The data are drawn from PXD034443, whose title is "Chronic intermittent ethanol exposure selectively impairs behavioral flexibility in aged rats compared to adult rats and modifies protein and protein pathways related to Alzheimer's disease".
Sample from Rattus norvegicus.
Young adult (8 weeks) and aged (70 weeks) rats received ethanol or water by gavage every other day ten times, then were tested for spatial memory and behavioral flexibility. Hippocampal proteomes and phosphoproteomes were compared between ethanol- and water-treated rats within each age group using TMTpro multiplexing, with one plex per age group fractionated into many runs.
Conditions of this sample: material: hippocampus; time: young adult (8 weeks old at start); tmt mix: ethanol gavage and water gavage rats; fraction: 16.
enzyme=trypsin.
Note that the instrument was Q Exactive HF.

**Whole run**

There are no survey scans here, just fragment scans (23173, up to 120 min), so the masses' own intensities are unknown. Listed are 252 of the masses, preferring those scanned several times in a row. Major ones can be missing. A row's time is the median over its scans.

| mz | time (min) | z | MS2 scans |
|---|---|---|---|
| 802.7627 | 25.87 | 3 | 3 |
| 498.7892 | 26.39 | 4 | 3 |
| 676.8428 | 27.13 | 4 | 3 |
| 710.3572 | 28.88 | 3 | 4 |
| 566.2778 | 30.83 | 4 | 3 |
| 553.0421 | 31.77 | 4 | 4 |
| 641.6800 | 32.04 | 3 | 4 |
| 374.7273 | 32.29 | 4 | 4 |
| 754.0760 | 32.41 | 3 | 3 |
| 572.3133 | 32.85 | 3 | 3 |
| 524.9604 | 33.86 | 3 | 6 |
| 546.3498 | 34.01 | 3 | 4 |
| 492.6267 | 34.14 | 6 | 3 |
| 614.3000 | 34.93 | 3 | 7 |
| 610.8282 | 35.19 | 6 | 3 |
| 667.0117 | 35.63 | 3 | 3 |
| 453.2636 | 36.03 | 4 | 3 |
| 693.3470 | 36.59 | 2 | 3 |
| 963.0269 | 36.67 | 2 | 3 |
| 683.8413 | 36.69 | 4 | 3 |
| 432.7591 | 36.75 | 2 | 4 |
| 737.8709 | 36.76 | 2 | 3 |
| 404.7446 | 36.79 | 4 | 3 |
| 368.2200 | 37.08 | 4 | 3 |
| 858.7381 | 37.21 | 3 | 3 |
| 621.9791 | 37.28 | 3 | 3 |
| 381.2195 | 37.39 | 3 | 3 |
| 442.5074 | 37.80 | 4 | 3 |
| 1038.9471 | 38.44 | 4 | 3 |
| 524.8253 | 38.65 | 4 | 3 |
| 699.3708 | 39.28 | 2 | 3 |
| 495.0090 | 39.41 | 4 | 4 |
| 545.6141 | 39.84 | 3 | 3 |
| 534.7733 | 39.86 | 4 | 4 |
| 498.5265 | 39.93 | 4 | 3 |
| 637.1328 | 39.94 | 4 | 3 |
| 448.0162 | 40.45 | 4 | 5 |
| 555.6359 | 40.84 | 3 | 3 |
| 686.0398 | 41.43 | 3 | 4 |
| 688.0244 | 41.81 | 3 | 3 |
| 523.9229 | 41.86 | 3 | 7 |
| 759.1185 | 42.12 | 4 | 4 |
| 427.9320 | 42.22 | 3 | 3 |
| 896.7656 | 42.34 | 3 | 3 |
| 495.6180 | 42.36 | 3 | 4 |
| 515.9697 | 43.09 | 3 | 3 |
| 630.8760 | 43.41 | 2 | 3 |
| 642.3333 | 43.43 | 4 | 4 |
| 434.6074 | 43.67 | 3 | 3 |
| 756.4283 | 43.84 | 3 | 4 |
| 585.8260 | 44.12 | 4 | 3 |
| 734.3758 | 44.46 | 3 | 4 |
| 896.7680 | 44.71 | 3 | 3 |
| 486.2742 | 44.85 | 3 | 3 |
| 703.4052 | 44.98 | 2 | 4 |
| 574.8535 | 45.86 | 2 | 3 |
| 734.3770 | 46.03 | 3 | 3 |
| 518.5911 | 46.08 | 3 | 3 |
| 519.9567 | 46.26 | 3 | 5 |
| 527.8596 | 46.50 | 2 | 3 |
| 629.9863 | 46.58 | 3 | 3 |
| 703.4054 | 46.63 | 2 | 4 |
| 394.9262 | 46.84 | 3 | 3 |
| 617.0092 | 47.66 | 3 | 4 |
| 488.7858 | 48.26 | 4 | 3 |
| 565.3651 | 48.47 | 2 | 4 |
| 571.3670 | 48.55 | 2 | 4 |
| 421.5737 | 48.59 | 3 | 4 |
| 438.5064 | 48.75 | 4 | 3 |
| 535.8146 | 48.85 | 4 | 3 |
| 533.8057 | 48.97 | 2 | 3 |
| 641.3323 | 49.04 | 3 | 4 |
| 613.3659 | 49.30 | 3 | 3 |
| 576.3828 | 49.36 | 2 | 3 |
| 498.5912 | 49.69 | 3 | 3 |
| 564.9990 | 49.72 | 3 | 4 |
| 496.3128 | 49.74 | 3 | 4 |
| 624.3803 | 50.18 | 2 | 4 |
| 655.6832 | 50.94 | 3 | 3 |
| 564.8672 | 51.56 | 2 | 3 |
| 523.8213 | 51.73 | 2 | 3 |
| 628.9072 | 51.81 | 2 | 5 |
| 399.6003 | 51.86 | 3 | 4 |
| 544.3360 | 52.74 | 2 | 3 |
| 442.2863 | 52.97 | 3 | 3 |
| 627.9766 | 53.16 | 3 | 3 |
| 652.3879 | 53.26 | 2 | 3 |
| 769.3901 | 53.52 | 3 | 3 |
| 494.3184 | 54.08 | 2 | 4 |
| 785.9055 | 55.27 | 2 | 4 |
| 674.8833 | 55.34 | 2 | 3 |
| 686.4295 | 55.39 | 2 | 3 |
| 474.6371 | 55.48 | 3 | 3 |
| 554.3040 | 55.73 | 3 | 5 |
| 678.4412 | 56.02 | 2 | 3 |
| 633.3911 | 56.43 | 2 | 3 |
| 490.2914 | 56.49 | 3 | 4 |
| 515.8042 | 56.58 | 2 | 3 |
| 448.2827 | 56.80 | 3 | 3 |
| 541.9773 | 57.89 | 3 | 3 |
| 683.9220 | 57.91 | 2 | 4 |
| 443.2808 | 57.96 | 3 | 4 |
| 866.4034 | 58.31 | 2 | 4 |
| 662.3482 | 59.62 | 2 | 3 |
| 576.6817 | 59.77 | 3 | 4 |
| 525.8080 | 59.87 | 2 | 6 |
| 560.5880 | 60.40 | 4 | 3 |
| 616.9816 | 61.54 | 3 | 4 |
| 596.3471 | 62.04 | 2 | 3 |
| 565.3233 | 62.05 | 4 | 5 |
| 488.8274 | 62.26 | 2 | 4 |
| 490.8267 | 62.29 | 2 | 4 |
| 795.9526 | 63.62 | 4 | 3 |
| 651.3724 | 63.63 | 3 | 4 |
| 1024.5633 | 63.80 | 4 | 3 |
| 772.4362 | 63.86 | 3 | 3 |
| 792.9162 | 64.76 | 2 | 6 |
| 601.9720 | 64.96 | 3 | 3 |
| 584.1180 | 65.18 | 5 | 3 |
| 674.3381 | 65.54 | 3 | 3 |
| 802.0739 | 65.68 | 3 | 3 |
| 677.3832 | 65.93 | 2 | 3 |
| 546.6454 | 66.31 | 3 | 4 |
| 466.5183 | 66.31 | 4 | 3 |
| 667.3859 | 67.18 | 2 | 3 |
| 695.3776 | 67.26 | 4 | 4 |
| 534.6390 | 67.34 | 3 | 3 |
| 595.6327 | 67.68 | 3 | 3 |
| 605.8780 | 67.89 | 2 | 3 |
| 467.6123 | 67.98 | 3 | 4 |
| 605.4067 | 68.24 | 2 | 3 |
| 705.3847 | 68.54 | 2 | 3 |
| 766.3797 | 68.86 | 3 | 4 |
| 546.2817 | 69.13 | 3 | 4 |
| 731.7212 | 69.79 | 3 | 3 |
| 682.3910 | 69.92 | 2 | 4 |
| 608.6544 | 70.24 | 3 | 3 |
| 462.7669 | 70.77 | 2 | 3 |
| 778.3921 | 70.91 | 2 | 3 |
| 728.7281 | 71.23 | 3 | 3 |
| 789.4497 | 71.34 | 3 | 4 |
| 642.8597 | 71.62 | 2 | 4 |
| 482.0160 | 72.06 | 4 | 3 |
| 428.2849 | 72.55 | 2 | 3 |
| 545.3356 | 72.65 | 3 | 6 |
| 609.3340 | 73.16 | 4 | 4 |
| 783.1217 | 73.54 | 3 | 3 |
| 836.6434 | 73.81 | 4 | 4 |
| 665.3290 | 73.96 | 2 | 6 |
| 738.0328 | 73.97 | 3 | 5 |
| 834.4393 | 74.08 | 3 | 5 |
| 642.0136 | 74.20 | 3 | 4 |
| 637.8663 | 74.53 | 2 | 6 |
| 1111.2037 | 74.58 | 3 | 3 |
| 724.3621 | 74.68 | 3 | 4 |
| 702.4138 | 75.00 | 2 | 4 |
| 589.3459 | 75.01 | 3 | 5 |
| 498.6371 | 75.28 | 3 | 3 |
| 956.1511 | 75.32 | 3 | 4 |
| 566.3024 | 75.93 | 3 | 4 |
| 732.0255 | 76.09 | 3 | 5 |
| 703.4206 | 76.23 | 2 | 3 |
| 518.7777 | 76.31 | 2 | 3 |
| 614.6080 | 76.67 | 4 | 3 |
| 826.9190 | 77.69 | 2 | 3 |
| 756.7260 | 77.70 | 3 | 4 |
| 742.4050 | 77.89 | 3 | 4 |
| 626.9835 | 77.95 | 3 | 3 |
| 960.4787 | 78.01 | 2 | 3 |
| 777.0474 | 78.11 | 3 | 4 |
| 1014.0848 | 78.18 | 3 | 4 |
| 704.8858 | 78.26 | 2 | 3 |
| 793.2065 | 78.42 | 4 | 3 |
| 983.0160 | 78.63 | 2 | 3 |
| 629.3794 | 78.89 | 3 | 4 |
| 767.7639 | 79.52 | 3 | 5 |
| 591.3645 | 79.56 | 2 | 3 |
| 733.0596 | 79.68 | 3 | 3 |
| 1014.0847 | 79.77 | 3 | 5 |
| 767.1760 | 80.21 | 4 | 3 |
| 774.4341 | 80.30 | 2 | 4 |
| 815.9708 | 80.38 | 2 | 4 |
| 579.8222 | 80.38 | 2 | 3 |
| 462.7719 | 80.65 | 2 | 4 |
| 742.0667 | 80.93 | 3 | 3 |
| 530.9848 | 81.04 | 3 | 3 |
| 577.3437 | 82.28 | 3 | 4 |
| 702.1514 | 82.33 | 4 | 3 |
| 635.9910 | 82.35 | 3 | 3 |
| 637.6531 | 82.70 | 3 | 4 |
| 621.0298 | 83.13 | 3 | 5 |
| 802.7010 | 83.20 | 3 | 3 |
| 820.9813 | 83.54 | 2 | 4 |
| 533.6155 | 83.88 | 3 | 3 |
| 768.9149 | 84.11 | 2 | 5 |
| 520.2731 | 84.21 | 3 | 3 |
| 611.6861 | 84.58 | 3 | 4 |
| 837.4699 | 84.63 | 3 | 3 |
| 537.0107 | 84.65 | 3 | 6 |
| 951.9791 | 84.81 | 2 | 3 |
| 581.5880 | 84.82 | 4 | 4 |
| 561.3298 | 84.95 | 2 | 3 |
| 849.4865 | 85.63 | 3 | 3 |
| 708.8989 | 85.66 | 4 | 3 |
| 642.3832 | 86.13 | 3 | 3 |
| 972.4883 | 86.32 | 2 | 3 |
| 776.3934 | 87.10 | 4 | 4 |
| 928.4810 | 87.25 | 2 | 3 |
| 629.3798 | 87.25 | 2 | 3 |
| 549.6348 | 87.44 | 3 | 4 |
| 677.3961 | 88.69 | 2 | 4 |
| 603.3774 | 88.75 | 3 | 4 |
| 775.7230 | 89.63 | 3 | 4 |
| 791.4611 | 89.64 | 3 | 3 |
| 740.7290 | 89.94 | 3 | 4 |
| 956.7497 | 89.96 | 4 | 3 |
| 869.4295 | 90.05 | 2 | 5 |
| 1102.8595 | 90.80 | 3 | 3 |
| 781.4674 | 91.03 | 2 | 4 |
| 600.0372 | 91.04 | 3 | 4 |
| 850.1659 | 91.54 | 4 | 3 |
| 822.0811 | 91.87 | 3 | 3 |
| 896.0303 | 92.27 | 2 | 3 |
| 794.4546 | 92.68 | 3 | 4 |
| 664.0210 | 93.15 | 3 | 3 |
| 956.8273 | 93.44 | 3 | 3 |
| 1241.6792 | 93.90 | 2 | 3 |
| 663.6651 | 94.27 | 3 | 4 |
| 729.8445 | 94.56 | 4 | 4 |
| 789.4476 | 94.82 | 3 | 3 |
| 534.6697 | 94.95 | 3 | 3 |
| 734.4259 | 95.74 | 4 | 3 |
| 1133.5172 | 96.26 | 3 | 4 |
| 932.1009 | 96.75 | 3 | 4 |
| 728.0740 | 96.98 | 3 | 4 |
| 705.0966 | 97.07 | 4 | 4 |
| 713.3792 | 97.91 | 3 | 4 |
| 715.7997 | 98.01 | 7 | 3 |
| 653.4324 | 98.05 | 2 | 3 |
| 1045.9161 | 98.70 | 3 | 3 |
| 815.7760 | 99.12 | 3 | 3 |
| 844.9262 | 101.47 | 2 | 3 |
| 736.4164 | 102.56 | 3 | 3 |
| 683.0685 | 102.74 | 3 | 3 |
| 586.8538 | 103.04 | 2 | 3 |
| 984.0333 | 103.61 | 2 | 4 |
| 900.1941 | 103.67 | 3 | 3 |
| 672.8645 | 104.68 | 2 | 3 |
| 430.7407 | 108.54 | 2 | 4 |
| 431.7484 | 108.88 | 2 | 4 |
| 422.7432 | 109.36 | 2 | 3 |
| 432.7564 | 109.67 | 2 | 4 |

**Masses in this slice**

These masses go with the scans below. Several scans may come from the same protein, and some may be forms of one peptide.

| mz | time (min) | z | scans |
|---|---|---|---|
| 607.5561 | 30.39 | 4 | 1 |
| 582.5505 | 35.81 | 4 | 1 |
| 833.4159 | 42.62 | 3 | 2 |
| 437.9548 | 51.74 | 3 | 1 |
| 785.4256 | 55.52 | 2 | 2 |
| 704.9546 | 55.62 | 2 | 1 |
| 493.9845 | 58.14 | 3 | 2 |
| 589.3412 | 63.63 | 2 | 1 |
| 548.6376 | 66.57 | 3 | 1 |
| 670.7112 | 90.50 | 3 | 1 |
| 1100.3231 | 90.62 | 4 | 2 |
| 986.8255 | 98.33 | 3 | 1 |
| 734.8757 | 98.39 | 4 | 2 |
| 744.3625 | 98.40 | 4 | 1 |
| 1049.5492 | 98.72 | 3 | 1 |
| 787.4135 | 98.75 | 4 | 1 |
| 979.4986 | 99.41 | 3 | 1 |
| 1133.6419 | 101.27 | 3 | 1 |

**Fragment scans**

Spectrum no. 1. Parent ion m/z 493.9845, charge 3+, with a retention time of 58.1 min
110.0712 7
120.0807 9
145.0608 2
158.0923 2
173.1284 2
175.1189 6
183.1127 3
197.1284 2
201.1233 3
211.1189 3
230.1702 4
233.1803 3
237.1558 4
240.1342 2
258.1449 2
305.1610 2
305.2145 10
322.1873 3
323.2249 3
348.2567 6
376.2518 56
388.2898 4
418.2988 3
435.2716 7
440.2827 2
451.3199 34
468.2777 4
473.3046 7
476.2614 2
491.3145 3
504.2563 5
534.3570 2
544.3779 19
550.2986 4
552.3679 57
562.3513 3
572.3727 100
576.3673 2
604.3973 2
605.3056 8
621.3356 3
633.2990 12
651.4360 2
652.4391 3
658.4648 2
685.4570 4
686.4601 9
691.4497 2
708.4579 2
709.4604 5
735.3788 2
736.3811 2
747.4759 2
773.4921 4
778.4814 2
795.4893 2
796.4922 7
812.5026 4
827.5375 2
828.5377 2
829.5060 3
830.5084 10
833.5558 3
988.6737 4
Ions assigned:
451.3199,y1 +K(+304.21)
552.3679,y2 +T
651.4360,y3 +V
708.4579,y4 +G
795.4893,y5 +S
376.2518,b1 +(+304.21)-A
473.3046,b2 +P
572.3727,b3 +V
685.4570,b4 +I
829.5060,b6 +SG
534.3570,y2-H2O
348.2567,a1
544.3779,a3
145.0608,internal SG
173.1284,internal IS-CO
183.1127,internal IS-H2O
197.1284,internal PV
201.1233,internal IS
240.1342,internal ISG-H2O
258.1449,internal ISG
305.2145,intact tag
Best match: (+304.21)-APVISGVTK(+304.21)
Certainty: 99%

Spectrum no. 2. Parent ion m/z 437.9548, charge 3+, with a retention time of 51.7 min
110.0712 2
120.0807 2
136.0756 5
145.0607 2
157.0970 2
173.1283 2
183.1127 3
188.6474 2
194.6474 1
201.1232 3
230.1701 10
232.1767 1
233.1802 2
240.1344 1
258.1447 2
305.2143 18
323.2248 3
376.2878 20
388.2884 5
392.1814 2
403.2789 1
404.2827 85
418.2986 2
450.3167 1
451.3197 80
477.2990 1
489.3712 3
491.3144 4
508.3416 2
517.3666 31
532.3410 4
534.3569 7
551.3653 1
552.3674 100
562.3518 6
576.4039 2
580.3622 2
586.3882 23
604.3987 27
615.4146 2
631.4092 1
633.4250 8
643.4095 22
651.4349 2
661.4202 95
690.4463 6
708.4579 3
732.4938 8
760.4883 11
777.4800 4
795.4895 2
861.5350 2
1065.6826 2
Compared with scan 1, the neutral mass is about 168.09 Da lighter. Recurring here: that scan's y1, y2, y3, y4 and y5. Moved by the same mass: scan 1's b3 to 404.2827 (b1 here), b4 to 517.3666 (b2 here), b6 to 661.4202 (b4 here).
Ions assigned:
451.3197,y1 +K(+304.21)
552.3674,y2 +T
651.4349,y3 +V
708.4579,y4 +G
795.4895,y5 +S
404.2827,b1 +(+304.21)-V
517.3666,b2 +I
604.3987,b3 +S
661.4202,b4 +G
760.4883,b5 +V
861.5350,b6 +T
534.3569,y2-H2O
633.4250,y3-H2O
690.4463,y4-H2O
777.4800,y5-H2O
586.3882,b3-H2O
643.4095,b4-H2O
376.2878,a1
489.3712,a2
576.4039,a3
732.4938,a5
145.0607,internal SG
157.0970,internal GV
173.1283,internal IS-CO
183.1127,internal IS-H2O
201.1232,internal IS
240.1344,internal ISG-H2O
258.1447,internal ISG
305.2143,intact tag
Best match: (+304.21)-VISGVTK(+304.21)
Certainty: 99%

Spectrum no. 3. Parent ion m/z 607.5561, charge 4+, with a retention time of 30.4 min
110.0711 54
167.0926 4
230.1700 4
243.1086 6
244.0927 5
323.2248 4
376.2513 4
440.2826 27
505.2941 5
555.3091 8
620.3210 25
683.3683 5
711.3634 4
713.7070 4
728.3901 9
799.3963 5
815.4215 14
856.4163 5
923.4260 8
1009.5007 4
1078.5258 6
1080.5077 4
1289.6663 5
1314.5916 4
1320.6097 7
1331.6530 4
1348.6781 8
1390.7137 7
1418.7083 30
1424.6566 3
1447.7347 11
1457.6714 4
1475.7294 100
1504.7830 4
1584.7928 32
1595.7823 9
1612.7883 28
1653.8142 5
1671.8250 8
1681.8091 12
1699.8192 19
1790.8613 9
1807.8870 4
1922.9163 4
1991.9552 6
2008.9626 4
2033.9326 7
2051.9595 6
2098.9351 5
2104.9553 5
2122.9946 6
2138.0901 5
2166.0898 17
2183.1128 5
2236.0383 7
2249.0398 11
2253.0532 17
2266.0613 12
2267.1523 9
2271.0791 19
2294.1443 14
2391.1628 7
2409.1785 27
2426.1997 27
Ions assigned: none made
Best match: not identified

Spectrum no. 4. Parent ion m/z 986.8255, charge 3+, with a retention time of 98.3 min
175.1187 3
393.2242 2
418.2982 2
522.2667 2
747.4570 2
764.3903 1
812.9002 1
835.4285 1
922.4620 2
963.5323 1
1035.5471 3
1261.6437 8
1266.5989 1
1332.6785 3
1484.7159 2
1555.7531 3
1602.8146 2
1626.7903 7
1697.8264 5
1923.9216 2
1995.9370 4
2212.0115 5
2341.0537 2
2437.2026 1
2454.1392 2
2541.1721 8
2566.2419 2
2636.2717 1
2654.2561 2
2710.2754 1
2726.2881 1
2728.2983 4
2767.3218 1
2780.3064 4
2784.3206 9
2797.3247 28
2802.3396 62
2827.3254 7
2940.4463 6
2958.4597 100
Ions assigned:
175.1187,y1 +R
393.2242,y3 +AF
522.2667,y4 +E
764.3903,y6 +LE
835.4285,y7 +A
922.4620,y8 +S
1035.5471,y9 +L
1261.6437,y11 +PE
1332.6785,y12 +A
1602.8146,y16
1995.9370,y20
2212.0115,y22 +SE
2341.0537,y23 +E
2454.1392,y24 +L
2541.1721,y25 +S
418.2982,b1 +(+304.21)-L
747.4570,b4 +SLE
963.5323,b6 +SE
1484.7159,b12
1555.7531,b13 +A
1626.7903,b14 +A
1697.8264,b15 +A
1923.9216,b17 +PE
2437.2026,b22
2566.2419,b23 +E
2767.3218,b25-NH3
2958.4597,p
Best match: (+304.21)-LSLESEGANEGAAAAPELSALEEAFR and a sodium ion in place of a proton (+21.982 Da), position not fixed by the fragments
Certainty: 90%

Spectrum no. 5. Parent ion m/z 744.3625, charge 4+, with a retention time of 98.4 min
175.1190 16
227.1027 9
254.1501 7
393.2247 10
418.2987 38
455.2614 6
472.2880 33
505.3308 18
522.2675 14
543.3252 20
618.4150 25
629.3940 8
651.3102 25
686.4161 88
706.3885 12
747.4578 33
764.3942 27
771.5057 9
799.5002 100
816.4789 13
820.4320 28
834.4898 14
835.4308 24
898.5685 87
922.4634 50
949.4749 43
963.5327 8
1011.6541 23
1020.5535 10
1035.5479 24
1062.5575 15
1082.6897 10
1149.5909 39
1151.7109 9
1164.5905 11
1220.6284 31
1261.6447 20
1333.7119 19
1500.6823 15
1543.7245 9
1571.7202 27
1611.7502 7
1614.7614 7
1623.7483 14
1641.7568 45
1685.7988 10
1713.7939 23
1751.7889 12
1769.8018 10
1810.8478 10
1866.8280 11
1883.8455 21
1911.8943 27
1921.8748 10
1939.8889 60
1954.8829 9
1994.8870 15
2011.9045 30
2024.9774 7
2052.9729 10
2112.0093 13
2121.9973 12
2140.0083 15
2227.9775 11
Compared with scan 4, this peptide measures about 15.97 Da heavier. Recurring here: that scan's y1, y3, y4, y6, y7, y8, y9 and y11. Moved by the same mass: that scan's b12 to 1500.6823, b13 to 1571.7202, b15 to 1713.7939, b17 to 1939.8889, y20 to 2011.9045.
Ions assigned:
175.1190,y1 +R
393.2247,y3 +AF
522.2675,y4 +E
651.3102,y5 +E
764.3942,y6 +L
835.4308,y7 +A
922.4634,y8 +S
1035.5479,y9 +L
1164.5905,y10 +E
1261.6447,y11 +P
1769.8018,y17
1883.8455,y18 +N
1954.8829,y19 +A
2011.9045,y20 +G
2227.9775,y22 +SE
418.2987,b1 +(+304.21)-L
505.3308,b2 +S
618.4150,b3 +L
747.4578,b4 +E
834.4898,b5 +S
963.5327,b6 +E
1020.5535,b7 +G
1500.6823,b12
1571.7202,b13 +A
1713.7939,b15 +AA
1810.8478,b16 +P
1939.8889,b17 +E
2052.9729,b18 +L
2140.0083,b19 +S
1751.7889,y17-H2O
1866.8280,y18-NH3
1994.8870,y20-NH3
816.4789,b5-H2O
1921.8748,b17-H2O
2121.9973,b19-H2O
1543.7245,a13
1685.7988,a15
1911.8943,a17
2024.9774,a18
2112.0093,a19
227.1027,internal PE
Best match: (+304.21)-LSLESEGANEGAAAAPELSALEEAFR plus a calcium ion in place of two protons (+37.947 Da), site not determined
Certainty: 90%

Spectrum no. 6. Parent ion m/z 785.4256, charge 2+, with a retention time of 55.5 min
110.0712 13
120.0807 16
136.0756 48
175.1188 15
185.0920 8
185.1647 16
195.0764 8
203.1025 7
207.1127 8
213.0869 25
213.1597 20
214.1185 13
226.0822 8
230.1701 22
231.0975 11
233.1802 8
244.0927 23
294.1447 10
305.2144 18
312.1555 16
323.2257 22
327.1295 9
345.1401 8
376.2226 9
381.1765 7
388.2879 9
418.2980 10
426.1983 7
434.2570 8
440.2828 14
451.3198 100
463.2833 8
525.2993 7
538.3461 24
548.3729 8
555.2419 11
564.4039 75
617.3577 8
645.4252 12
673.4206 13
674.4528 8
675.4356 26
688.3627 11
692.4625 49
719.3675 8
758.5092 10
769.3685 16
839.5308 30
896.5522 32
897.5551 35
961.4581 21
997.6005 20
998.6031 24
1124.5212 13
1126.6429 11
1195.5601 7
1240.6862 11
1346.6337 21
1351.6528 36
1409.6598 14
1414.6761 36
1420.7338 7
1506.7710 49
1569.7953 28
Ions assigned:
451.3198,y1 +K(+304.21)
564.4039,y2 +L
692.4625,y3 +Q
839.5308,y4 +F
896.5522,y5 +G
997.6005,y6 +T
1126.6429,y7 +E
1240.6862,y8 +N
231.0975,b2 +ET
674.4528,y3-H2O
675.4356,y3-NH3
213.0869,b2-H2O
312.1555,b3-H2O
426.1983,b4-H2O
555.2419,b5-H2O
203.1025,a2
327.1295,internal NET-H2O
345.1401,internal NET
120.0807,immonium F
305.2144,intact tag
897.5551,y5 M+1
998.6031,y6 M+1
Best match: ETVNETGFQLK(+304.21)
Certainty: 99%

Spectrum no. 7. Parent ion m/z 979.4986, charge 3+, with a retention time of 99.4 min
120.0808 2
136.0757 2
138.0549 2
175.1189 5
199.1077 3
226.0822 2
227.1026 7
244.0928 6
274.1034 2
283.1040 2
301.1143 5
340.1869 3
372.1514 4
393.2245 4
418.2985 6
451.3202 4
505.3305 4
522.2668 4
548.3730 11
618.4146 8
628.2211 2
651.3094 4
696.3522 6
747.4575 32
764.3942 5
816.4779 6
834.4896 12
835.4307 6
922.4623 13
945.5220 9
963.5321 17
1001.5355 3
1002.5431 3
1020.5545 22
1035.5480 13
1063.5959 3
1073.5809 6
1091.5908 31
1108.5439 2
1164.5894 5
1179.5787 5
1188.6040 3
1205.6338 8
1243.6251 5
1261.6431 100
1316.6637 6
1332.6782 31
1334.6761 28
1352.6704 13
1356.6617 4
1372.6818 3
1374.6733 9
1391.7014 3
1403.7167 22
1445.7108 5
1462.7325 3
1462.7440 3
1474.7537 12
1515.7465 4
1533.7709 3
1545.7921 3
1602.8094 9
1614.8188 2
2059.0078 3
Relative to scan 4, the neutral mass is about 21.98 Da lighter. Recurring here: that scan's y4, y6, y7, y8, y9, y11, y12 and y16. Shifted by that mass: that scan's b12 to 1462.7325, b13 to 1533.7709.
Ions assigned:
175.1189,y1 +R
393.2245,y3 +AF
522.2668,y4 +E
651.3094,y5 +E
764.3942,y6 +L
835.4307,y7 +A
922.4623,y8 +S
1035.5480,y9 +L
1164.5894,y10 +E
1261.6431,y11 +P
1332.6782,y12 +A
1403.7167,y13 +A
1474.7537,y14 +A
1545.7921,y15 +A
1602.8094,y16 +G
418.2985,b1 +(+304.21)-L
505.3305,b2 +S
618.4146,b3 +L
747.4575,b4 +E
834.4896,b5 +S
963.5321,b6 +E
1020.5545,b7 +G
1091.5908,b8 +A
1205.6338,b9 +N
1334.6761,b10 +E
1391.7014,b11 +G
1462.7325,b12 +A
1533.7709,b13 +A
1243.6251,y11-H2O
816.4779,b5-H2O
945.5220,b6-H2O
1002.5431,b7-H2O
1073.5809,b8-H2O
1188.6040,b9-NH3
1316.6637,b10-H2O
1374.6733,b11-NH3
1445.7108,b12-NH3
1063.5959,a8
199.1077,internal PE-CO
226.0822,internal NE-H2O
227.1026,internal PE
244.0928,internal NE
274.1034,internal SEG
283.1040,internal NEG-H2O
301.1143,internal NEG
340.1869,internal PEL
372.1514,internal EGAN
120.0808,immonium F
Best match: (+304.21)-LSLESEGANEGAAAAPELSALEEAFR
Certainty: 99%

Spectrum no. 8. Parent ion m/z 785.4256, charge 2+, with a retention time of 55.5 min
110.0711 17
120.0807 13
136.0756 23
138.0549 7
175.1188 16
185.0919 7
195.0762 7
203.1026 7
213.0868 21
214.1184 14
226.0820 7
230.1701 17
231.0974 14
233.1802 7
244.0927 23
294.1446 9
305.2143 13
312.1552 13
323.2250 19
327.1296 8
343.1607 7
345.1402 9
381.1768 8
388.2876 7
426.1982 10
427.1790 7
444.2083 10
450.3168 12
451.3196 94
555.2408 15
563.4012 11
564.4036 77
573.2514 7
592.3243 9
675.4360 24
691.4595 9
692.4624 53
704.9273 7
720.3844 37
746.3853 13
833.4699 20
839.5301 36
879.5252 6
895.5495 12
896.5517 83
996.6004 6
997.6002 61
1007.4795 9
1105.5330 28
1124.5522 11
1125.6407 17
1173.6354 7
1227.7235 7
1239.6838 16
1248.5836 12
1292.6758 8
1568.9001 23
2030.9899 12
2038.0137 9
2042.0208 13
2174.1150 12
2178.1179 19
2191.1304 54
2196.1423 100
The same precursor as scan 6 and at about the same time. Shared peaks include scan 6's b2, y1, y2, y3, y4, y5 and y6.
Ions assigned:
451.3196,y1 +K(+304.21)
564.4036,y2 +L
692.4624,y3 +Q
839.5301,y4 +F
896.5517,y5 +G
997.6002,y6 +T
231.0974,b2 +ET
444.2083,b4 +VN
573.2514,b5 +E
675.4360,y3-NH3
879.5252,y5-NH3
213.0868,b2-H2O
312.1552,b3-H2O
426.1982,b4-H2O
427.1790,b4-NH3
555.2408,b5-H2O
203.1026,a2
214.1184,internal VN
226.0820,internal NE-H2O
244.0927,internal NE
327.1296,internal NET-H2O
343.1607,internal VNE
345.1402,internal NET
120.0807,immonium F
305.2143,intact tag
Best match: ETVNETGFQLK(+304.21)
Certainty: 99%

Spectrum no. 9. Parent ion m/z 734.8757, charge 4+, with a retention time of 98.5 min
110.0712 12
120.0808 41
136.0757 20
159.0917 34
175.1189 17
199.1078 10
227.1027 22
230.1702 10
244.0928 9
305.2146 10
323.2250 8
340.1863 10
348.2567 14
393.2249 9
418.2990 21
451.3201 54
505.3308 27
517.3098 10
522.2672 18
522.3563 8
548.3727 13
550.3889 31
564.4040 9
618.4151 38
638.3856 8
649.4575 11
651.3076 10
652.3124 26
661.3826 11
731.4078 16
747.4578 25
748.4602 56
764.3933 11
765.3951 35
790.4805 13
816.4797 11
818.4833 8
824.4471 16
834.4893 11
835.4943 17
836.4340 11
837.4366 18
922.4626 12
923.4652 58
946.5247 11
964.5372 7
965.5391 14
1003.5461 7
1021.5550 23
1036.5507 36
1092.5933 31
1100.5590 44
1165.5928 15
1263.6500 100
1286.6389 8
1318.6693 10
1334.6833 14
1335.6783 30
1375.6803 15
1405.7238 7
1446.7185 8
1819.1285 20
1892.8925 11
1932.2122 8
The same neutral mass as scan 7, in a different charge state. The peaks in common include that scan's b5, b10, y1, y3, y4, y5, y6 and y8.
Ions assigned:
175.1189,y1 +R
393.2249,y3 +AF
522.2672,y4 +E
651.3076,y5 +E
764.3933,y6 +L
922.4626,y8 +SA
418.2990,b1 +(+304.21)-L
505.3308,b2 +S
618.4151,b3 +L
747.4578,b4 +E
834.4893,b5 +S
1334.6833,b10
816.4797,b5-H2O
340.1863,internal PEL
120.0808,immonium F
305.2146,intact tag
Best match: (+304.21)-LSLESEGANEGAAAAPELSALEEAFR
Certainty: 99%

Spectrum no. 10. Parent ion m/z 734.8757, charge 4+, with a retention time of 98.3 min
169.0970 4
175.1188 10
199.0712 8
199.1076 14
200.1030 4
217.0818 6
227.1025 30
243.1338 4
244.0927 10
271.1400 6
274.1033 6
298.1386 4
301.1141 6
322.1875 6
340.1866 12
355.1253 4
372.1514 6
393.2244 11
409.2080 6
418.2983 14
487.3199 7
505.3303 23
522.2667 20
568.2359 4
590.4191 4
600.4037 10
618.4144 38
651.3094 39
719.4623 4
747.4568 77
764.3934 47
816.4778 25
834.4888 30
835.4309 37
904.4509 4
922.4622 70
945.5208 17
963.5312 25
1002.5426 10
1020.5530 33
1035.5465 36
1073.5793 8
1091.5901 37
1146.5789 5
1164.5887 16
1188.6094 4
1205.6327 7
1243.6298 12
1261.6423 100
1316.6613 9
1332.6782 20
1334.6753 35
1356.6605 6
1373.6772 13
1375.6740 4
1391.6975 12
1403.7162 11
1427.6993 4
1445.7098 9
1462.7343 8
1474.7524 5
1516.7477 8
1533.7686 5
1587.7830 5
Same precursor as scan 9 and at about the same time. The peaks in common include that scan's b5, b10, y1, y3, y4, y5, y6 and y8.
Ions assigned:
175.1188,y1 +R
322.1875,y2 +F
393.2244,y3 +A
522.2667,y4 +E
651.3094,y5 +E
764.3934,y6 +L
835.4309,y7 +A
922.4622,y8 +S
1035.5465,y9 +L
1164.5887,y10 +E
1261.6423,y11 +P
1332.6782,y12 +A
1403.7162,y13 +A
1474.7524,y14 +A
418.2983,b1 +(+304.21)-L
505.3303,b2 +S
618.4144,b3 +L
747.4568,b4 +E
834.4888,b5 +S
963.5312,b6 +E
1020.5530,b7 +G
1091.5901,b8 +A
1205.6327,b9 +N
1334.6753,b10 +E
1391.6975,b11 +G
1462.7343,b12 +A
1533.7686,b13 +A
904.4509,y8-H2O
1146.5789,y10-H2O
1243.6298,y11-H2O
487.3199,b2-H2O
600.4037,b3-H2O
816.4778,b5-H2O
945.5208,b6-H2O
1002.5426,b7-H2O
1073.5793,b8-H2O
1188.6094,b9-NH3
1316.6613,b10-H2O
1373.6772,b11-H2O
1445.7098,b12-NH3
1516.7477,b13-NH3
1587.7830,b14-NH3
590.4191,a3
719.4623,a4
169.0970,internal AP
199.0712,internal ES-H2O
199.1076,internal PE-CO
200.1030,internal GAA
217.0818,internal ES
227.1025,internal PE
243.1338,internal LE
244.0927,internal NE
271.1400,internal GAAA
274.1033,internal SEG
298.1386,internal APE
301.1141,internal NEG
340.1866,internal PEL
372.1514,internal EGAN
Best match: (+304.21)-LSLESEGANEGAAAAPELSALEEAFR
Certainty: 99%

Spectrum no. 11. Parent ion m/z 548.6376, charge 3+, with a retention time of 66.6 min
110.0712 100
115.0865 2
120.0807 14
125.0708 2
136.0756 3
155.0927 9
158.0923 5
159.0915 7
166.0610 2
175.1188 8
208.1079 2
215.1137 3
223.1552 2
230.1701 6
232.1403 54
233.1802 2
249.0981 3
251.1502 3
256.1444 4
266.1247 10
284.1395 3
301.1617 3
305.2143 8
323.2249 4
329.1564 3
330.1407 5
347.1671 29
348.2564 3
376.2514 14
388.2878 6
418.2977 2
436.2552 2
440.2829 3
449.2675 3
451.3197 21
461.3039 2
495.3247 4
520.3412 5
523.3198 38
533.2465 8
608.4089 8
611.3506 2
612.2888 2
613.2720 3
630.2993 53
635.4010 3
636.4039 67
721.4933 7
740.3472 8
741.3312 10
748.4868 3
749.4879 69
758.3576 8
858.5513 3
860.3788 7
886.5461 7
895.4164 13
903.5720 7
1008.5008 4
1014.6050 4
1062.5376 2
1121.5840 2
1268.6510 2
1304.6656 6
Ions assigned:
175.1188,y1 +R
232.1403,y2 +G
347.1671,y3 +N(+0.98)
533.2465,y4 +W
630.2993,y5 +P
758.3576,y6 +Q
895.4164,y7 +H
1008.5008,y8 +L
1121.5840,y9 +L
1268.6510,y10 +F
376.2514,b1 +(+304.21)-A
523.3198,b2 +F
636.4039,b3 +L
749.4879,b4 +L
886.5461,b5 +H
1014.6050,b6 +Q
158.0923,y1-NH3
215.1137,y2-NH3
329.1564,y3-H2O
330.1407,y3-NH3
613.2720,y5-NH3
741.3312,y6-NH3
348.2564,a1
495.3247,a2
608.4089,a3
721.4933,a4
858.5513,a5
223.1552,internal LH-CO
251.1502,internal LH
256.1444,internal PW-CO
266.1247,internal HQ
284.1395,internal PW
110.0712,immonium H
120.0807,immonium F
159.0915,immonium W
305.2143,intact tag
Best match: (+304.21)-AFLLHQPWN(+0.98)GR
Certainty: 99%

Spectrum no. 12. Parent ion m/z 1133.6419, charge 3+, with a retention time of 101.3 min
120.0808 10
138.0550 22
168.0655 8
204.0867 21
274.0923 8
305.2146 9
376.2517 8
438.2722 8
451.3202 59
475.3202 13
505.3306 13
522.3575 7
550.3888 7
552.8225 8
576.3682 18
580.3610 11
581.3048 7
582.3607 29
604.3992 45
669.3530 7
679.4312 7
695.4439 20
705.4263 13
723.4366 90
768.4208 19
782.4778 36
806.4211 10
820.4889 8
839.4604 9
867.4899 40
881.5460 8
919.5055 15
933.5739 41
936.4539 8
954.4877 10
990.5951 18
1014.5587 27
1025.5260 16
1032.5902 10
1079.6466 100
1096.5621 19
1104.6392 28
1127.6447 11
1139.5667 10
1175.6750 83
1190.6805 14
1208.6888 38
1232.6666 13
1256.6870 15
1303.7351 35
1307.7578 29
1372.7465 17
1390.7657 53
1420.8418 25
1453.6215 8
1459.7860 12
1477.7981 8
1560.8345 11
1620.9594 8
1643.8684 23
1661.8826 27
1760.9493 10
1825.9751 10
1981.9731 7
Ions assigned:
451.3202,y1 +K(+304.21)
582.3607,y2 +M
695.4439,y3 +L
782.4778,y4 +S
881.5460,y5 +V
1079.6466,y7 +PT
1208.6888,y8 +E
1307.7578,y9 +V
1420.8418,y10 +L
1620.9594,y12 +TV
376.2517,b1 +(+304.21)-A
475.3202,b2 +V
576.3682,b3 +T
723.4366,b4 +F
820.4889,b5 +P
933.5739,b6 +L
990.5951,b7 +G
1104.6392,b8 +N
1175.6750,b9 +A
1303.7351,b10 +Q
1390.7657,b11 +S
1477.7981,b12 +S
1190.6805,y8-H2O
705.4263,b4-H2O
1372.7465,b11-H2O
1459.7860,b12-H2O
1560.8345,b13-H2O
1661.8826,b14-H2O
1760.9493,b15-H2O
1127.6447,p-H2O+++
581.3048,internal PLGNAQ
120.0808,immonium F
305.2146,intact tag
Best match: (+304.21)-AVTFPLGNAQSSTTVTVLVEPTVSLMK(+304.21)
Certainty: 99%

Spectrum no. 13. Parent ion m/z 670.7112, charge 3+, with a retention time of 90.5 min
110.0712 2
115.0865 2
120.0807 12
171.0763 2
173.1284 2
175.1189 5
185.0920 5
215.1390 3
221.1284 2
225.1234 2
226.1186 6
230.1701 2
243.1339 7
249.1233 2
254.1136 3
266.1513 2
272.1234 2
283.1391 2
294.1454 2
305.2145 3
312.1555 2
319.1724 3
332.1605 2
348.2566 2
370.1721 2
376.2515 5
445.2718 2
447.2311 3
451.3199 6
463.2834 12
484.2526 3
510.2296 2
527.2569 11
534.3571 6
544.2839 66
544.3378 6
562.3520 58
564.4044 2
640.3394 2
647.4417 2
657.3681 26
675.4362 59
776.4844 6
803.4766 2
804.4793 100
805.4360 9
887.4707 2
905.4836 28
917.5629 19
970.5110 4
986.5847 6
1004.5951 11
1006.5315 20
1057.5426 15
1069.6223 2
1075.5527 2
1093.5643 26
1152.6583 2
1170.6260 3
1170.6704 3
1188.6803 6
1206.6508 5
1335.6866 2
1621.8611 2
Ions assigned:
175.1189,y1 +R
319.1724,y3 +GS
447.2311,y4 +Q
544.2839,y5 +P
657.3681,y6 +L
905.4836,y8 +TF
1006.5315,y9 +T
1093.5643,y10 +S
1206.6508,y11 +L
1335.6866,y12 +E
376.2515,b1 +(+304.21)-A
463.2834,b2 +S
562.3520,b3 +V
675.4362,b4 +L
804.4793,b5 +E
917.5629,b6 +L
1004.5951,b7 +S
527.2569,y5-NH3
640.3394,y6-NH3
887.4707,y8-H2O
1075.5527,y10-H2O
445.2718,b2-H2O
544.3378,b3-H2O
986.5847,b7-H2O
1188.6803,b9-H2O
348.2566,a1
534.3571,a3
647.4417,a4
776.4844,a5
215.1390,internal LE-CO
221.1284,internal TF-CO
225.1234,internal LE-H2O
226.1186,internal PQ
243.1339,internal LE
249.1233,internal TF
283.1391,internal PQG
370.1721,internal PQGS
120.0807,immonium F
305.2145,intact tag
Best match: (+304.21)-ASVLELSTTFLPQGSR
Certainty: 99%

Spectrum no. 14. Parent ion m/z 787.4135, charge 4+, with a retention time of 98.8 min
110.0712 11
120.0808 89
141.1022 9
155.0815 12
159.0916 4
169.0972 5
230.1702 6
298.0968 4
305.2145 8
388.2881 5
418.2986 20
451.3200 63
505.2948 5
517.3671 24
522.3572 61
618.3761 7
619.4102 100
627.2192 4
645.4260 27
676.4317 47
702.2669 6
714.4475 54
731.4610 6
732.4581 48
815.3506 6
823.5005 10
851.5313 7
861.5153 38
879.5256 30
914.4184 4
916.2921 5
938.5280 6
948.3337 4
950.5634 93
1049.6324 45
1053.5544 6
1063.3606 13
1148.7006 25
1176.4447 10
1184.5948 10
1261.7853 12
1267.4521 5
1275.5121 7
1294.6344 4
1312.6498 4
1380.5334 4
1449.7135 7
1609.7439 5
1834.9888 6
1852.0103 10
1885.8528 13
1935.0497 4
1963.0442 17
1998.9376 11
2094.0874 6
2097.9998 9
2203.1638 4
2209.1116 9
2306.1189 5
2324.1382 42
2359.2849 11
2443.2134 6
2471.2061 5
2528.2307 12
Ions assigned:
451.3200,y1 +K(+304.21)
522.3572,y2 +A
619.4102,y3 +P
676.4317,y4 +G
823.5005,y5 +F
938.5280,y6 +D
1053.5544,y7 +D
1184.5948,y8 +M
1312.6498,y9 +Q
1449.7135,y10 +H
1609.7439,y11 +C(+57.02)
1885.8528,y13 +FE
1998.9376,y14 +L
2097.9998,y15 +V
418.2986,b1 +(+304.21)-L
517.3671,b2 +V
645.4260,b3 +Q
732.4581,b4 +S
879.5256,b5 +F
950.5634,b6 +A
1049.6324,b7 +V
1148.7006,b8 +V
1261.7853,b9 +L
1834.9888,b13
1963.0442,b14 +Q
2094.0874,b15 +M
2209.1116,b16 +D
2324.1382,b17 +D
2471.2061,b18 +F
2528.2307,b19 +G
1294.6344,y9-H2O
714.4475,b4-H2O
861.5153,b5-H2O
2306.1189,b17-H2O
851.5313,a5
1935.0497,a14
2443.2134,a18
141.1022,internal PA-CO
155.0815,internal GP
169.0972,internal PA
298.0968,internal C(+57.02)H
110.0712,immonium H
120.0808,immonium F
305.2145,intact tag
Best match: (+304.21)-LVQSFAVVLFEC(+57.02)HQMDDFGPAK(+304.21)
Certainty: 99%

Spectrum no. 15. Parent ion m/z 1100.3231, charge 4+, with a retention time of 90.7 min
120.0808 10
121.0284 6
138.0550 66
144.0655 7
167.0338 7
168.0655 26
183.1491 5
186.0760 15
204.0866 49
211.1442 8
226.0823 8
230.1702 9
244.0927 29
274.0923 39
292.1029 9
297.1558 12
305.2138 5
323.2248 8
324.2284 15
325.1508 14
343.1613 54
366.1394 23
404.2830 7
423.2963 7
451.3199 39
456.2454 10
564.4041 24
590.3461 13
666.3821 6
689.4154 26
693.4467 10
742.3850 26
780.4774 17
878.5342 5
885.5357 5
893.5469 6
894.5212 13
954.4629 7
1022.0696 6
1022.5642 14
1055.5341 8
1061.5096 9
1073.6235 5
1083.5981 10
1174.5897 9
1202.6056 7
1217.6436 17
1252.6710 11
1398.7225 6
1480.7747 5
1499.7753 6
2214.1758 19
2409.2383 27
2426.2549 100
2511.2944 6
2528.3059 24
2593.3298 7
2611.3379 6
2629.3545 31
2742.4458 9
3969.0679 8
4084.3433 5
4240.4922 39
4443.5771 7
Ions assigned:
451.3199,y1 +K(+304.21)
564.4041,y2 +L
693.4467,y3 +E
780.4774,y4 +S
894.5212,y5 +N
1252.6710,y8 +TQE
1480.7747,y10 +DI
2214.1758,y14
2426.2549,y16 +PD
244.0927,b2 +EN
343.1613,b3 +V
456.2454,b4 +I
666.3821,b6 +PL
878.5342,b8 +LV
2409.2383,y16-NH3
2611.3379,y18-NH3
1499.7753,y21-H2O++
226.0823,b2-H2O
325.1508,b3-H2O
324.2284,internal IPL
423.2963,internal VIPL
120.0808,immonium F
305.2138,intact tag
Best match: ENVIPLLVTSNSDQFLTTPDGDEK(+304.21)DITQENSELK(+304.21)
Certainty: 90%

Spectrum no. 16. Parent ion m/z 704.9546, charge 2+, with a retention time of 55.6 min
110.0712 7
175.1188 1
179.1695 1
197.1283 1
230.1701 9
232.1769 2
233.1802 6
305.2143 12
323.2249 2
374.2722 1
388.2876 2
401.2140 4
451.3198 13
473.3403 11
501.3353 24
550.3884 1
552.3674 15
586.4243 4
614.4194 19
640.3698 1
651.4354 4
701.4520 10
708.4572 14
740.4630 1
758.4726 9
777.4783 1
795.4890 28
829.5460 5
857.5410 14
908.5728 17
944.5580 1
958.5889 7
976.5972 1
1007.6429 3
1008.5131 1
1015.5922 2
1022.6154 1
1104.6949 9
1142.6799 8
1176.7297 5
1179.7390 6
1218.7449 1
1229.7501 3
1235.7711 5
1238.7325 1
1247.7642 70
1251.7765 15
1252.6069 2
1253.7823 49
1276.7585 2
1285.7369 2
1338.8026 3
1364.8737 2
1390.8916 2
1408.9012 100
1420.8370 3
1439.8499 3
Compared with scan 1, the neutral mass is about 71.04 Da lighter. The peaks in common include that scan's y1, y2, y3, y4 and y5. Moved by the same mass: scan 1's b3 to 501.3353 (b2 here), b4 to 614.4194 (b3 here), b6 to 758.4726 (b5 here).
Ions assigned:
451.3198,y1 +K(+304.21)
552.3674,y2 +T
651.4354,y3 +V
708.4572,y4 +G
795.4890,y5 +S
908.5728,y6 +I
1007.6429,y7 +V
501.3353,b2 +(+304.21)-PV
614.4194,b3 +I
701.4520,b4 +S
758.4726,b5 +G
857.5410,b6 +V
958.5889,b7 +T
777.4783,y5-H2O
740.4630,b5-H2O
374.2722,a1
473.3403,a2
586.4243,a3
829.5460,a6
1408.9012,p
305.2143,intact tag
Best match: (+304.21)-PVISGVTK(+304.21)
Certainty: 99%

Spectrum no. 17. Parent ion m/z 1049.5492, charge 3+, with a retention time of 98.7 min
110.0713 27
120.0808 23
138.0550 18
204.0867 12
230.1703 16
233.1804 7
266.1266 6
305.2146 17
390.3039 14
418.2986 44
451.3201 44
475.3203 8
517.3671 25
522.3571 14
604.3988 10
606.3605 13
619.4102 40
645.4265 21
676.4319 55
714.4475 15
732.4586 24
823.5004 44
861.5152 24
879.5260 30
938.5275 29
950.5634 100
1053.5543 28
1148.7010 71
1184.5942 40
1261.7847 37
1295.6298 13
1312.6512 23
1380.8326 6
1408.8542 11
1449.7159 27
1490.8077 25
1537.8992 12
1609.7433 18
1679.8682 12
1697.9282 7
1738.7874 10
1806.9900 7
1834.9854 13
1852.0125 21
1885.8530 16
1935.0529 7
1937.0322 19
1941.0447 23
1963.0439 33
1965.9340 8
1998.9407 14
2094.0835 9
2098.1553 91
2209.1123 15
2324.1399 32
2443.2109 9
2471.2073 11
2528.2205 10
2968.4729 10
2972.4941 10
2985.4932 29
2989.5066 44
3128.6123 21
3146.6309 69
Same neutral mass as scan 14, at another charge and at about the same time. The peaks in common include scan 14's y6, y7, y8, y9, y10, y11, y13 and y14.
Ions assigned:
451.3201,y1 +K(+304.21)
522.3571,y2 +A
619.4102,y3 +P
676.4319,y4 +G
823.5004,y5 +F
938.5275,y6 +D
1053.5543,y7 +D
1184.5942,y8 +M
1312.6512,y9 +Q
1449.7159,y10 +H
1609.7433,y11 +C(+57.02)
1738.7874,y12 +E
1885.8530,y13 +F
1998.9407,y14 +L
418.2986,b1 +(+304.21)-L
517.3671,b2 +V
645.4265,b3 +Q
732.4586,b4 +S
879.5260,b5 +F
950.5634,b6 +A
1148.7010,b8 +VV
1261.7847,b9 +L
1408.8542,b10 +F
1537.8992,b11 +E
1697.9282,b12 +C(+57.02)
1834.9854,b13 +H
1963.0439,b14 +Q
2094.0835,b15 +M
2209.1123,b16 +D
2324.1399,b17 +D
2471.2073,b18 +F
2528.2205,b19 +G
1295.6298,y9-NH3
714.4475,b4-H2O
861.5152,b5-H2O
390.3039,a1
1806.9900,a13
1935.0529,a14
2443.2109,a18
3146.6309,p
266.1266,internal HQ
110.0713,immonium H
120.0808,immonium F
305.2146,intact tag
Best match: (+304.21)-LVQSFAVVLFEC(+57.02)HQMDDFGPAK(+304.21)
Certainty: 99%

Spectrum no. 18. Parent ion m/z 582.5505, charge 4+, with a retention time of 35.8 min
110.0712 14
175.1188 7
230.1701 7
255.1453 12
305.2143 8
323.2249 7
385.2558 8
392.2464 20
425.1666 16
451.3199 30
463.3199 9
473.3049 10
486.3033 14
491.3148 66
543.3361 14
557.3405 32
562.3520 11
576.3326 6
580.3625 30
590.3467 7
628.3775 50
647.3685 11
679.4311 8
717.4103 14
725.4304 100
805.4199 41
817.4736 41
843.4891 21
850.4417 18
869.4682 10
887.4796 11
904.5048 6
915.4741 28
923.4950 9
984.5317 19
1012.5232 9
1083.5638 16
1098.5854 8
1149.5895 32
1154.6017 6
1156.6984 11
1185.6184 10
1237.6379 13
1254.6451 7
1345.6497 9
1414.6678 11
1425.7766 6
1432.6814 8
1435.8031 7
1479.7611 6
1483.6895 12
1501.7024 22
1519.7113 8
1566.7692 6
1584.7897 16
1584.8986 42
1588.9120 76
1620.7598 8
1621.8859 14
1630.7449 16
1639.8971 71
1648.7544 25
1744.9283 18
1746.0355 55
Ions assigned:
451.3199,y1 +K(+304.21)
580.3625,y2 +E
679.4311,y3 +V
576.3326,b3 +(+304.21)-EAA
647.3685,b4 +A
817.4736,b6 +LG
904.5048,b7 +S
1098.5854,b9 +HG
1185.6184,b10 +S
1345.6497,b11 +C(+57.02)
1432.6814,b12 +S
1519.7113,b13 +S
1648.7544,b14 +E
562.3520,y2-H2O
1414.6678,b12-H2O
1501.7024,b13-H2O
1630.7449,b14-H2O
1620.7598,a14
110.0712,immonium H
305.2143,intact tag
Best match: (+304.21)-EAAALGSHGSC(+57.02)SSEVEK(+304.21)
Certainty: 99%

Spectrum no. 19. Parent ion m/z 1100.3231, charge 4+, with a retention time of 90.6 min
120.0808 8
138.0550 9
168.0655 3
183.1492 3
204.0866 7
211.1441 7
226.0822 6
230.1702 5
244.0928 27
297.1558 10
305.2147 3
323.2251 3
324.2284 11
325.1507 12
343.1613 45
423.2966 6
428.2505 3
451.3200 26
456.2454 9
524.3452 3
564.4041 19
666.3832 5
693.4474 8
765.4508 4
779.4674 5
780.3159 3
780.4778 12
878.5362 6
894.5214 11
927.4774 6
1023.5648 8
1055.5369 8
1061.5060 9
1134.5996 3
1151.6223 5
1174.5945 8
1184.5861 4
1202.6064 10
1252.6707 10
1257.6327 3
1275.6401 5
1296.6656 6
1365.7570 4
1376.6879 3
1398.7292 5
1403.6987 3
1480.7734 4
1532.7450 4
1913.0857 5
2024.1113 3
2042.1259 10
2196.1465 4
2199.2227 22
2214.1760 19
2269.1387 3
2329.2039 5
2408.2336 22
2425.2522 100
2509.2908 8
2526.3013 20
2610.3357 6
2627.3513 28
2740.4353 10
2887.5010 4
Same precursor as scan 15 and at about the same time. Recurring here: scan 15's y1, y2, y3, y4, y5, y8, y10 and y14.
Ions assigned:
451.3200,y1 +K(+304.21)
564.4041,y2 +L
693.4474,y3 +E
780.4778,y4 +S
894.5214,y5 +N
1023.5648,y6 +E
1151.6223,y7 +Q
1252.6707,y8 +T
1365.7570,y9 +I
1480.7734,y10 +D
1913.0857,y11 +K(+304.21)
2042.1259,y12 +E
2214.1760,y14 +GD
2329.2039,y15 +D
244.0928,b2 +EN
343.1613,b3 +V
456.2454,b4 +I
666.3832,b6 +PL
779.4674,b7 +L
878.5362,b8 +V
1134.5996,y7-NH3
2024.1113,y12-H2O
2196.1465,y14-H2O
2408.2336,y16-H2O
2509.2908,y17-H2O
2610.3357,y18-H2O
226.0822,b2-H2O
325.1507,b3-H2O
428.2505,a4
183.1492,internal IP-CO
211.1441,internal IP
324.2284,internal IPL
423.2966,internal VIPL
524.3452,internal PLLVT
120.0808,immonium F
305.2147,intact tag
Best match: ENVIPLLVTSNSDQFLTTPDGDEK(+304.21)DITQENSELK(+304.21)
Certainty: 99%

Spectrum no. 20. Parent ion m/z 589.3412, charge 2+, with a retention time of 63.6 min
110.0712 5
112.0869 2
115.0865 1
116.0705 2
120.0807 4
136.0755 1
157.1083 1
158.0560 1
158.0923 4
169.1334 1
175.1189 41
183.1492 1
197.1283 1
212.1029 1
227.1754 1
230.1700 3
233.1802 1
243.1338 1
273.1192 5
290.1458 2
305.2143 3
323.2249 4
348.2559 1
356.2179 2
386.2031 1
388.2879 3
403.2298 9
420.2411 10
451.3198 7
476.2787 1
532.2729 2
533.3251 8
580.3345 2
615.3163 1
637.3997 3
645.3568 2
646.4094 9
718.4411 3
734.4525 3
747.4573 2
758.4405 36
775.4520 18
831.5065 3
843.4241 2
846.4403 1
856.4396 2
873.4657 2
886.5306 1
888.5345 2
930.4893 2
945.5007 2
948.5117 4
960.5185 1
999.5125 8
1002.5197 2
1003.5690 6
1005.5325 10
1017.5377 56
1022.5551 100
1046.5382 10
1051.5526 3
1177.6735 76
Ions assigned:
175.1189,y1 +R
290.1458,y2 +D
403.2298,y3 +I
532.2729,y4 +E
645.3568,y5 +L
758.4405,y6 +L
420.2411,b1 +(+304.21)-D
533.3251,b2 +L
646.4094,b3 +L
775.4520,b4 +E
888.5345,b5 +I
1003.5690,b6 +D
157.1083,y1-H2O
158.0923,y1-NH3
273.1192,y2-NH3
386.2031,y3-NH3
747.4573,a4
580.3345,p-H2O++
1177.6735,p
356.2179,internal LLE
112.0869,immonium R-NH3
305.2143,intact tag
Best match: (+304.21)-DLLEIDR
Certainty: 99%

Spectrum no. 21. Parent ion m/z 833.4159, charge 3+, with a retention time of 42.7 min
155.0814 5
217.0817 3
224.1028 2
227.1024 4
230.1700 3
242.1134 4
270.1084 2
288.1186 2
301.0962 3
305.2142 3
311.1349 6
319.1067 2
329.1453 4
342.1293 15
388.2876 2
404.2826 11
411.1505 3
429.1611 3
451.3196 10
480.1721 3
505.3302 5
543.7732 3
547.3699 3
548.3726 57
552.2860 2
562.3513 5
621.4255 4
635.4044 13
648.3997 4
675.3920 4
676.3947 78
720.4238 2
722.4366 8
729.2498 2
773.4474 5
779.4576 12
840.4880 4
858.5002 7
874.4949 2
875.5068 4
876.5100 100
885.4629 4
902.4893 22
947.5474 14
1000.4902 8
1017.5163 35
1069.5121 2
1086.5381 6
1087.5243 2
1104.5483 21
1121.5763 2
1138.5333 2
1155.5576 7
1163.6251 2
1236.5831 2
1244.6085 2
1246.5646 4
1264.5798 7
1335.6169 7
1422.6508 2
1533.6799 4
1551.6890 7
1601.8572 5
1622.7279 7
Ions assigned:
451.3196,y1 +K(+304.21)
548.3726,y2 +P
635.4044,y3 +S
722.4366,y4 +S
779.4576,y5 +G
876.5100,y6 +P
947.5474,y7 +A
1163.6251,y9 +SE
404.2826,b1 +(+304.21)-V
505.3302,b2 +T
562.3513,b3 +G
676.3947,b4 +N
773.4474,b5 +P
902.4893,b6 +E
1017.5163,b7 +D
1104.5483,b8 +S
1264.5798,b9 +C(+57.02)
1335.6169,b10 +A
1422.6508,b11 +S
1551.6890,b12 +E
1622.7279,b13 +A
858.5002,y6-H2O
885.4629,b6-NH3
1000.4902,b7-NH3
1086.5381,b8-H2O
1087.5243,b8-NH3
1246.5646,b9-H2O
1533.6799,b12-H2O
648.3997,a4
874.4949,a6
1236.5831,a9
155.0814,internal PG
217.0817,internal SE
224.1028,internal PGS-H2O
227.1024,internal PE
242.1134,internal PGS
270.1084,internal ASE-H2O
288.1186,internal ASE
301.0962,internal SC(+57.02)A-H2O
319.1067,internal SC(+57.02)A
329.1453,internal PGSS
342.1293,internal PED
429.1611,internal PEDS
305.2142,intact tag
Best match: (+304.21)-VTGNPEDSC(+57.02)ASEAPGSSPK(+304.21)
Certainty: 99%

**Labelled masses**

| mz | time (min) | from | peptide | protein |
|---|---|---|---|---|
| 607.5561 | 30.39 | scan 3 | no label | - |
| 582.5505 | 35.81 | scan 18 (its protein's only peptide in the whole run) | (+304.21)-EAAALGSHGSC(+57.02)SSEVEK(+304.21) | Atp6v1g1 (rests on one peptide) |
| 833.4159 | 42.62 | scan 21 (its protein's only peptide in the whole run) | (+304.21)-VTGNPEDSC(+57.02)ASEAPGSSPK(+304.21) | Cys1 (rests on one peptide) |
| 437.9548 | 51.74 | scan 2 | (+304.21)-VISGVTK(+304.21) | Tppp |
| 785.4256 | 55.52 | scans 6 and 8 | ETVNETGFQLK(+304.21) | Snx4 |
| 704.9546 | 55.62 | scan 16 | (+304.21)-PVISGVTK(+304.21) | Tppp |
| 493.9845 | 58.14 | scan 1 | (+304.21)-APVISGVTK(+304.21) | Tppp |
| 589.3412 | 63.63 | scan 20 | (+304.21)-DLLEIDR | Tapt1 |
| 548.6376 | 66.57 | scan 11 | (+304.21)-AFLLHQPWN(+0.98)GR | Wdr11 |
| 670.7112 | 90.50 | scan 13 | (+304.21)-ASVLELSTTFLPQGSR | Gpam |
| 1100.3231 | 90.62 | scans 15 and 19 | ENVIPLLVTSNSDQFLTTPDGDEK(+304.21)DITQENSELK(+304.21) | Tapt1 |
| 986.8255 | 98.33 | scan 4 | (+304.21)-LSLESEGANEGAAAAPELSALEEAFR with a sodium ion in place of a proton (+21.982 Da); the site is not settled | Tppp |
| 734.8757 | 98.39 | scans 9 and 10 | (+304.21)-LSLESEGANEGAAAAPELSALEEAFR | Tppp |
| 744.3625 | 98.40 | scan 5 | (+304.21)-LSLESEGANEGAAAAPELSALEEAFR plus a calcium ion in place of two protons (+37.947 Da), site not determined | Tppp |
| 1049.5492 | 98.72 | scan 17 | (+304.21)-LVQSFAVVLFEC(+57.02)HQMDDFGPAK(+304.21) | SBF1/SBF2 domain-containing protein (A6IZL7) |
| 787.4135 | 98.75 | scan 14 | (+304.21)-LVQSFAVVLFEC(+57.02)HQMDDFGPAK(+304.21) | SBF1/SBF2 domain-containing protein (A6IZL7) |
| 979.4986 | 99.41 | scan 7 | (+304.21)-LSLESEGANEGAAAAPELSALEEAFR | Tppp |
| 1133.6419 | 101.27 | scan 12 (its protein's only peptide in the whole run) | (+304.21)-AVTFPLGNAQSSTTVTVLVEPTVSLMK(+304.21) | Nectin3 (rests on one peptide) |

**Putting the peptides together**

- Scans 1, 2, 4, 5, 7, 9, 10 and 16: 4 peptides of Tubulin polymerization-promoting protein (Tppp, D3ZQL7). These scans cover residues 30-55 and 147-155 of its 218 residues.
- Scans 15, 19 and 20: 2 peptides of Transmembrane anterior posterior transformation 1 (Tapt1, A0A8I6A632). These scans cover residues 674-707 and 714-720 of its 729 residues.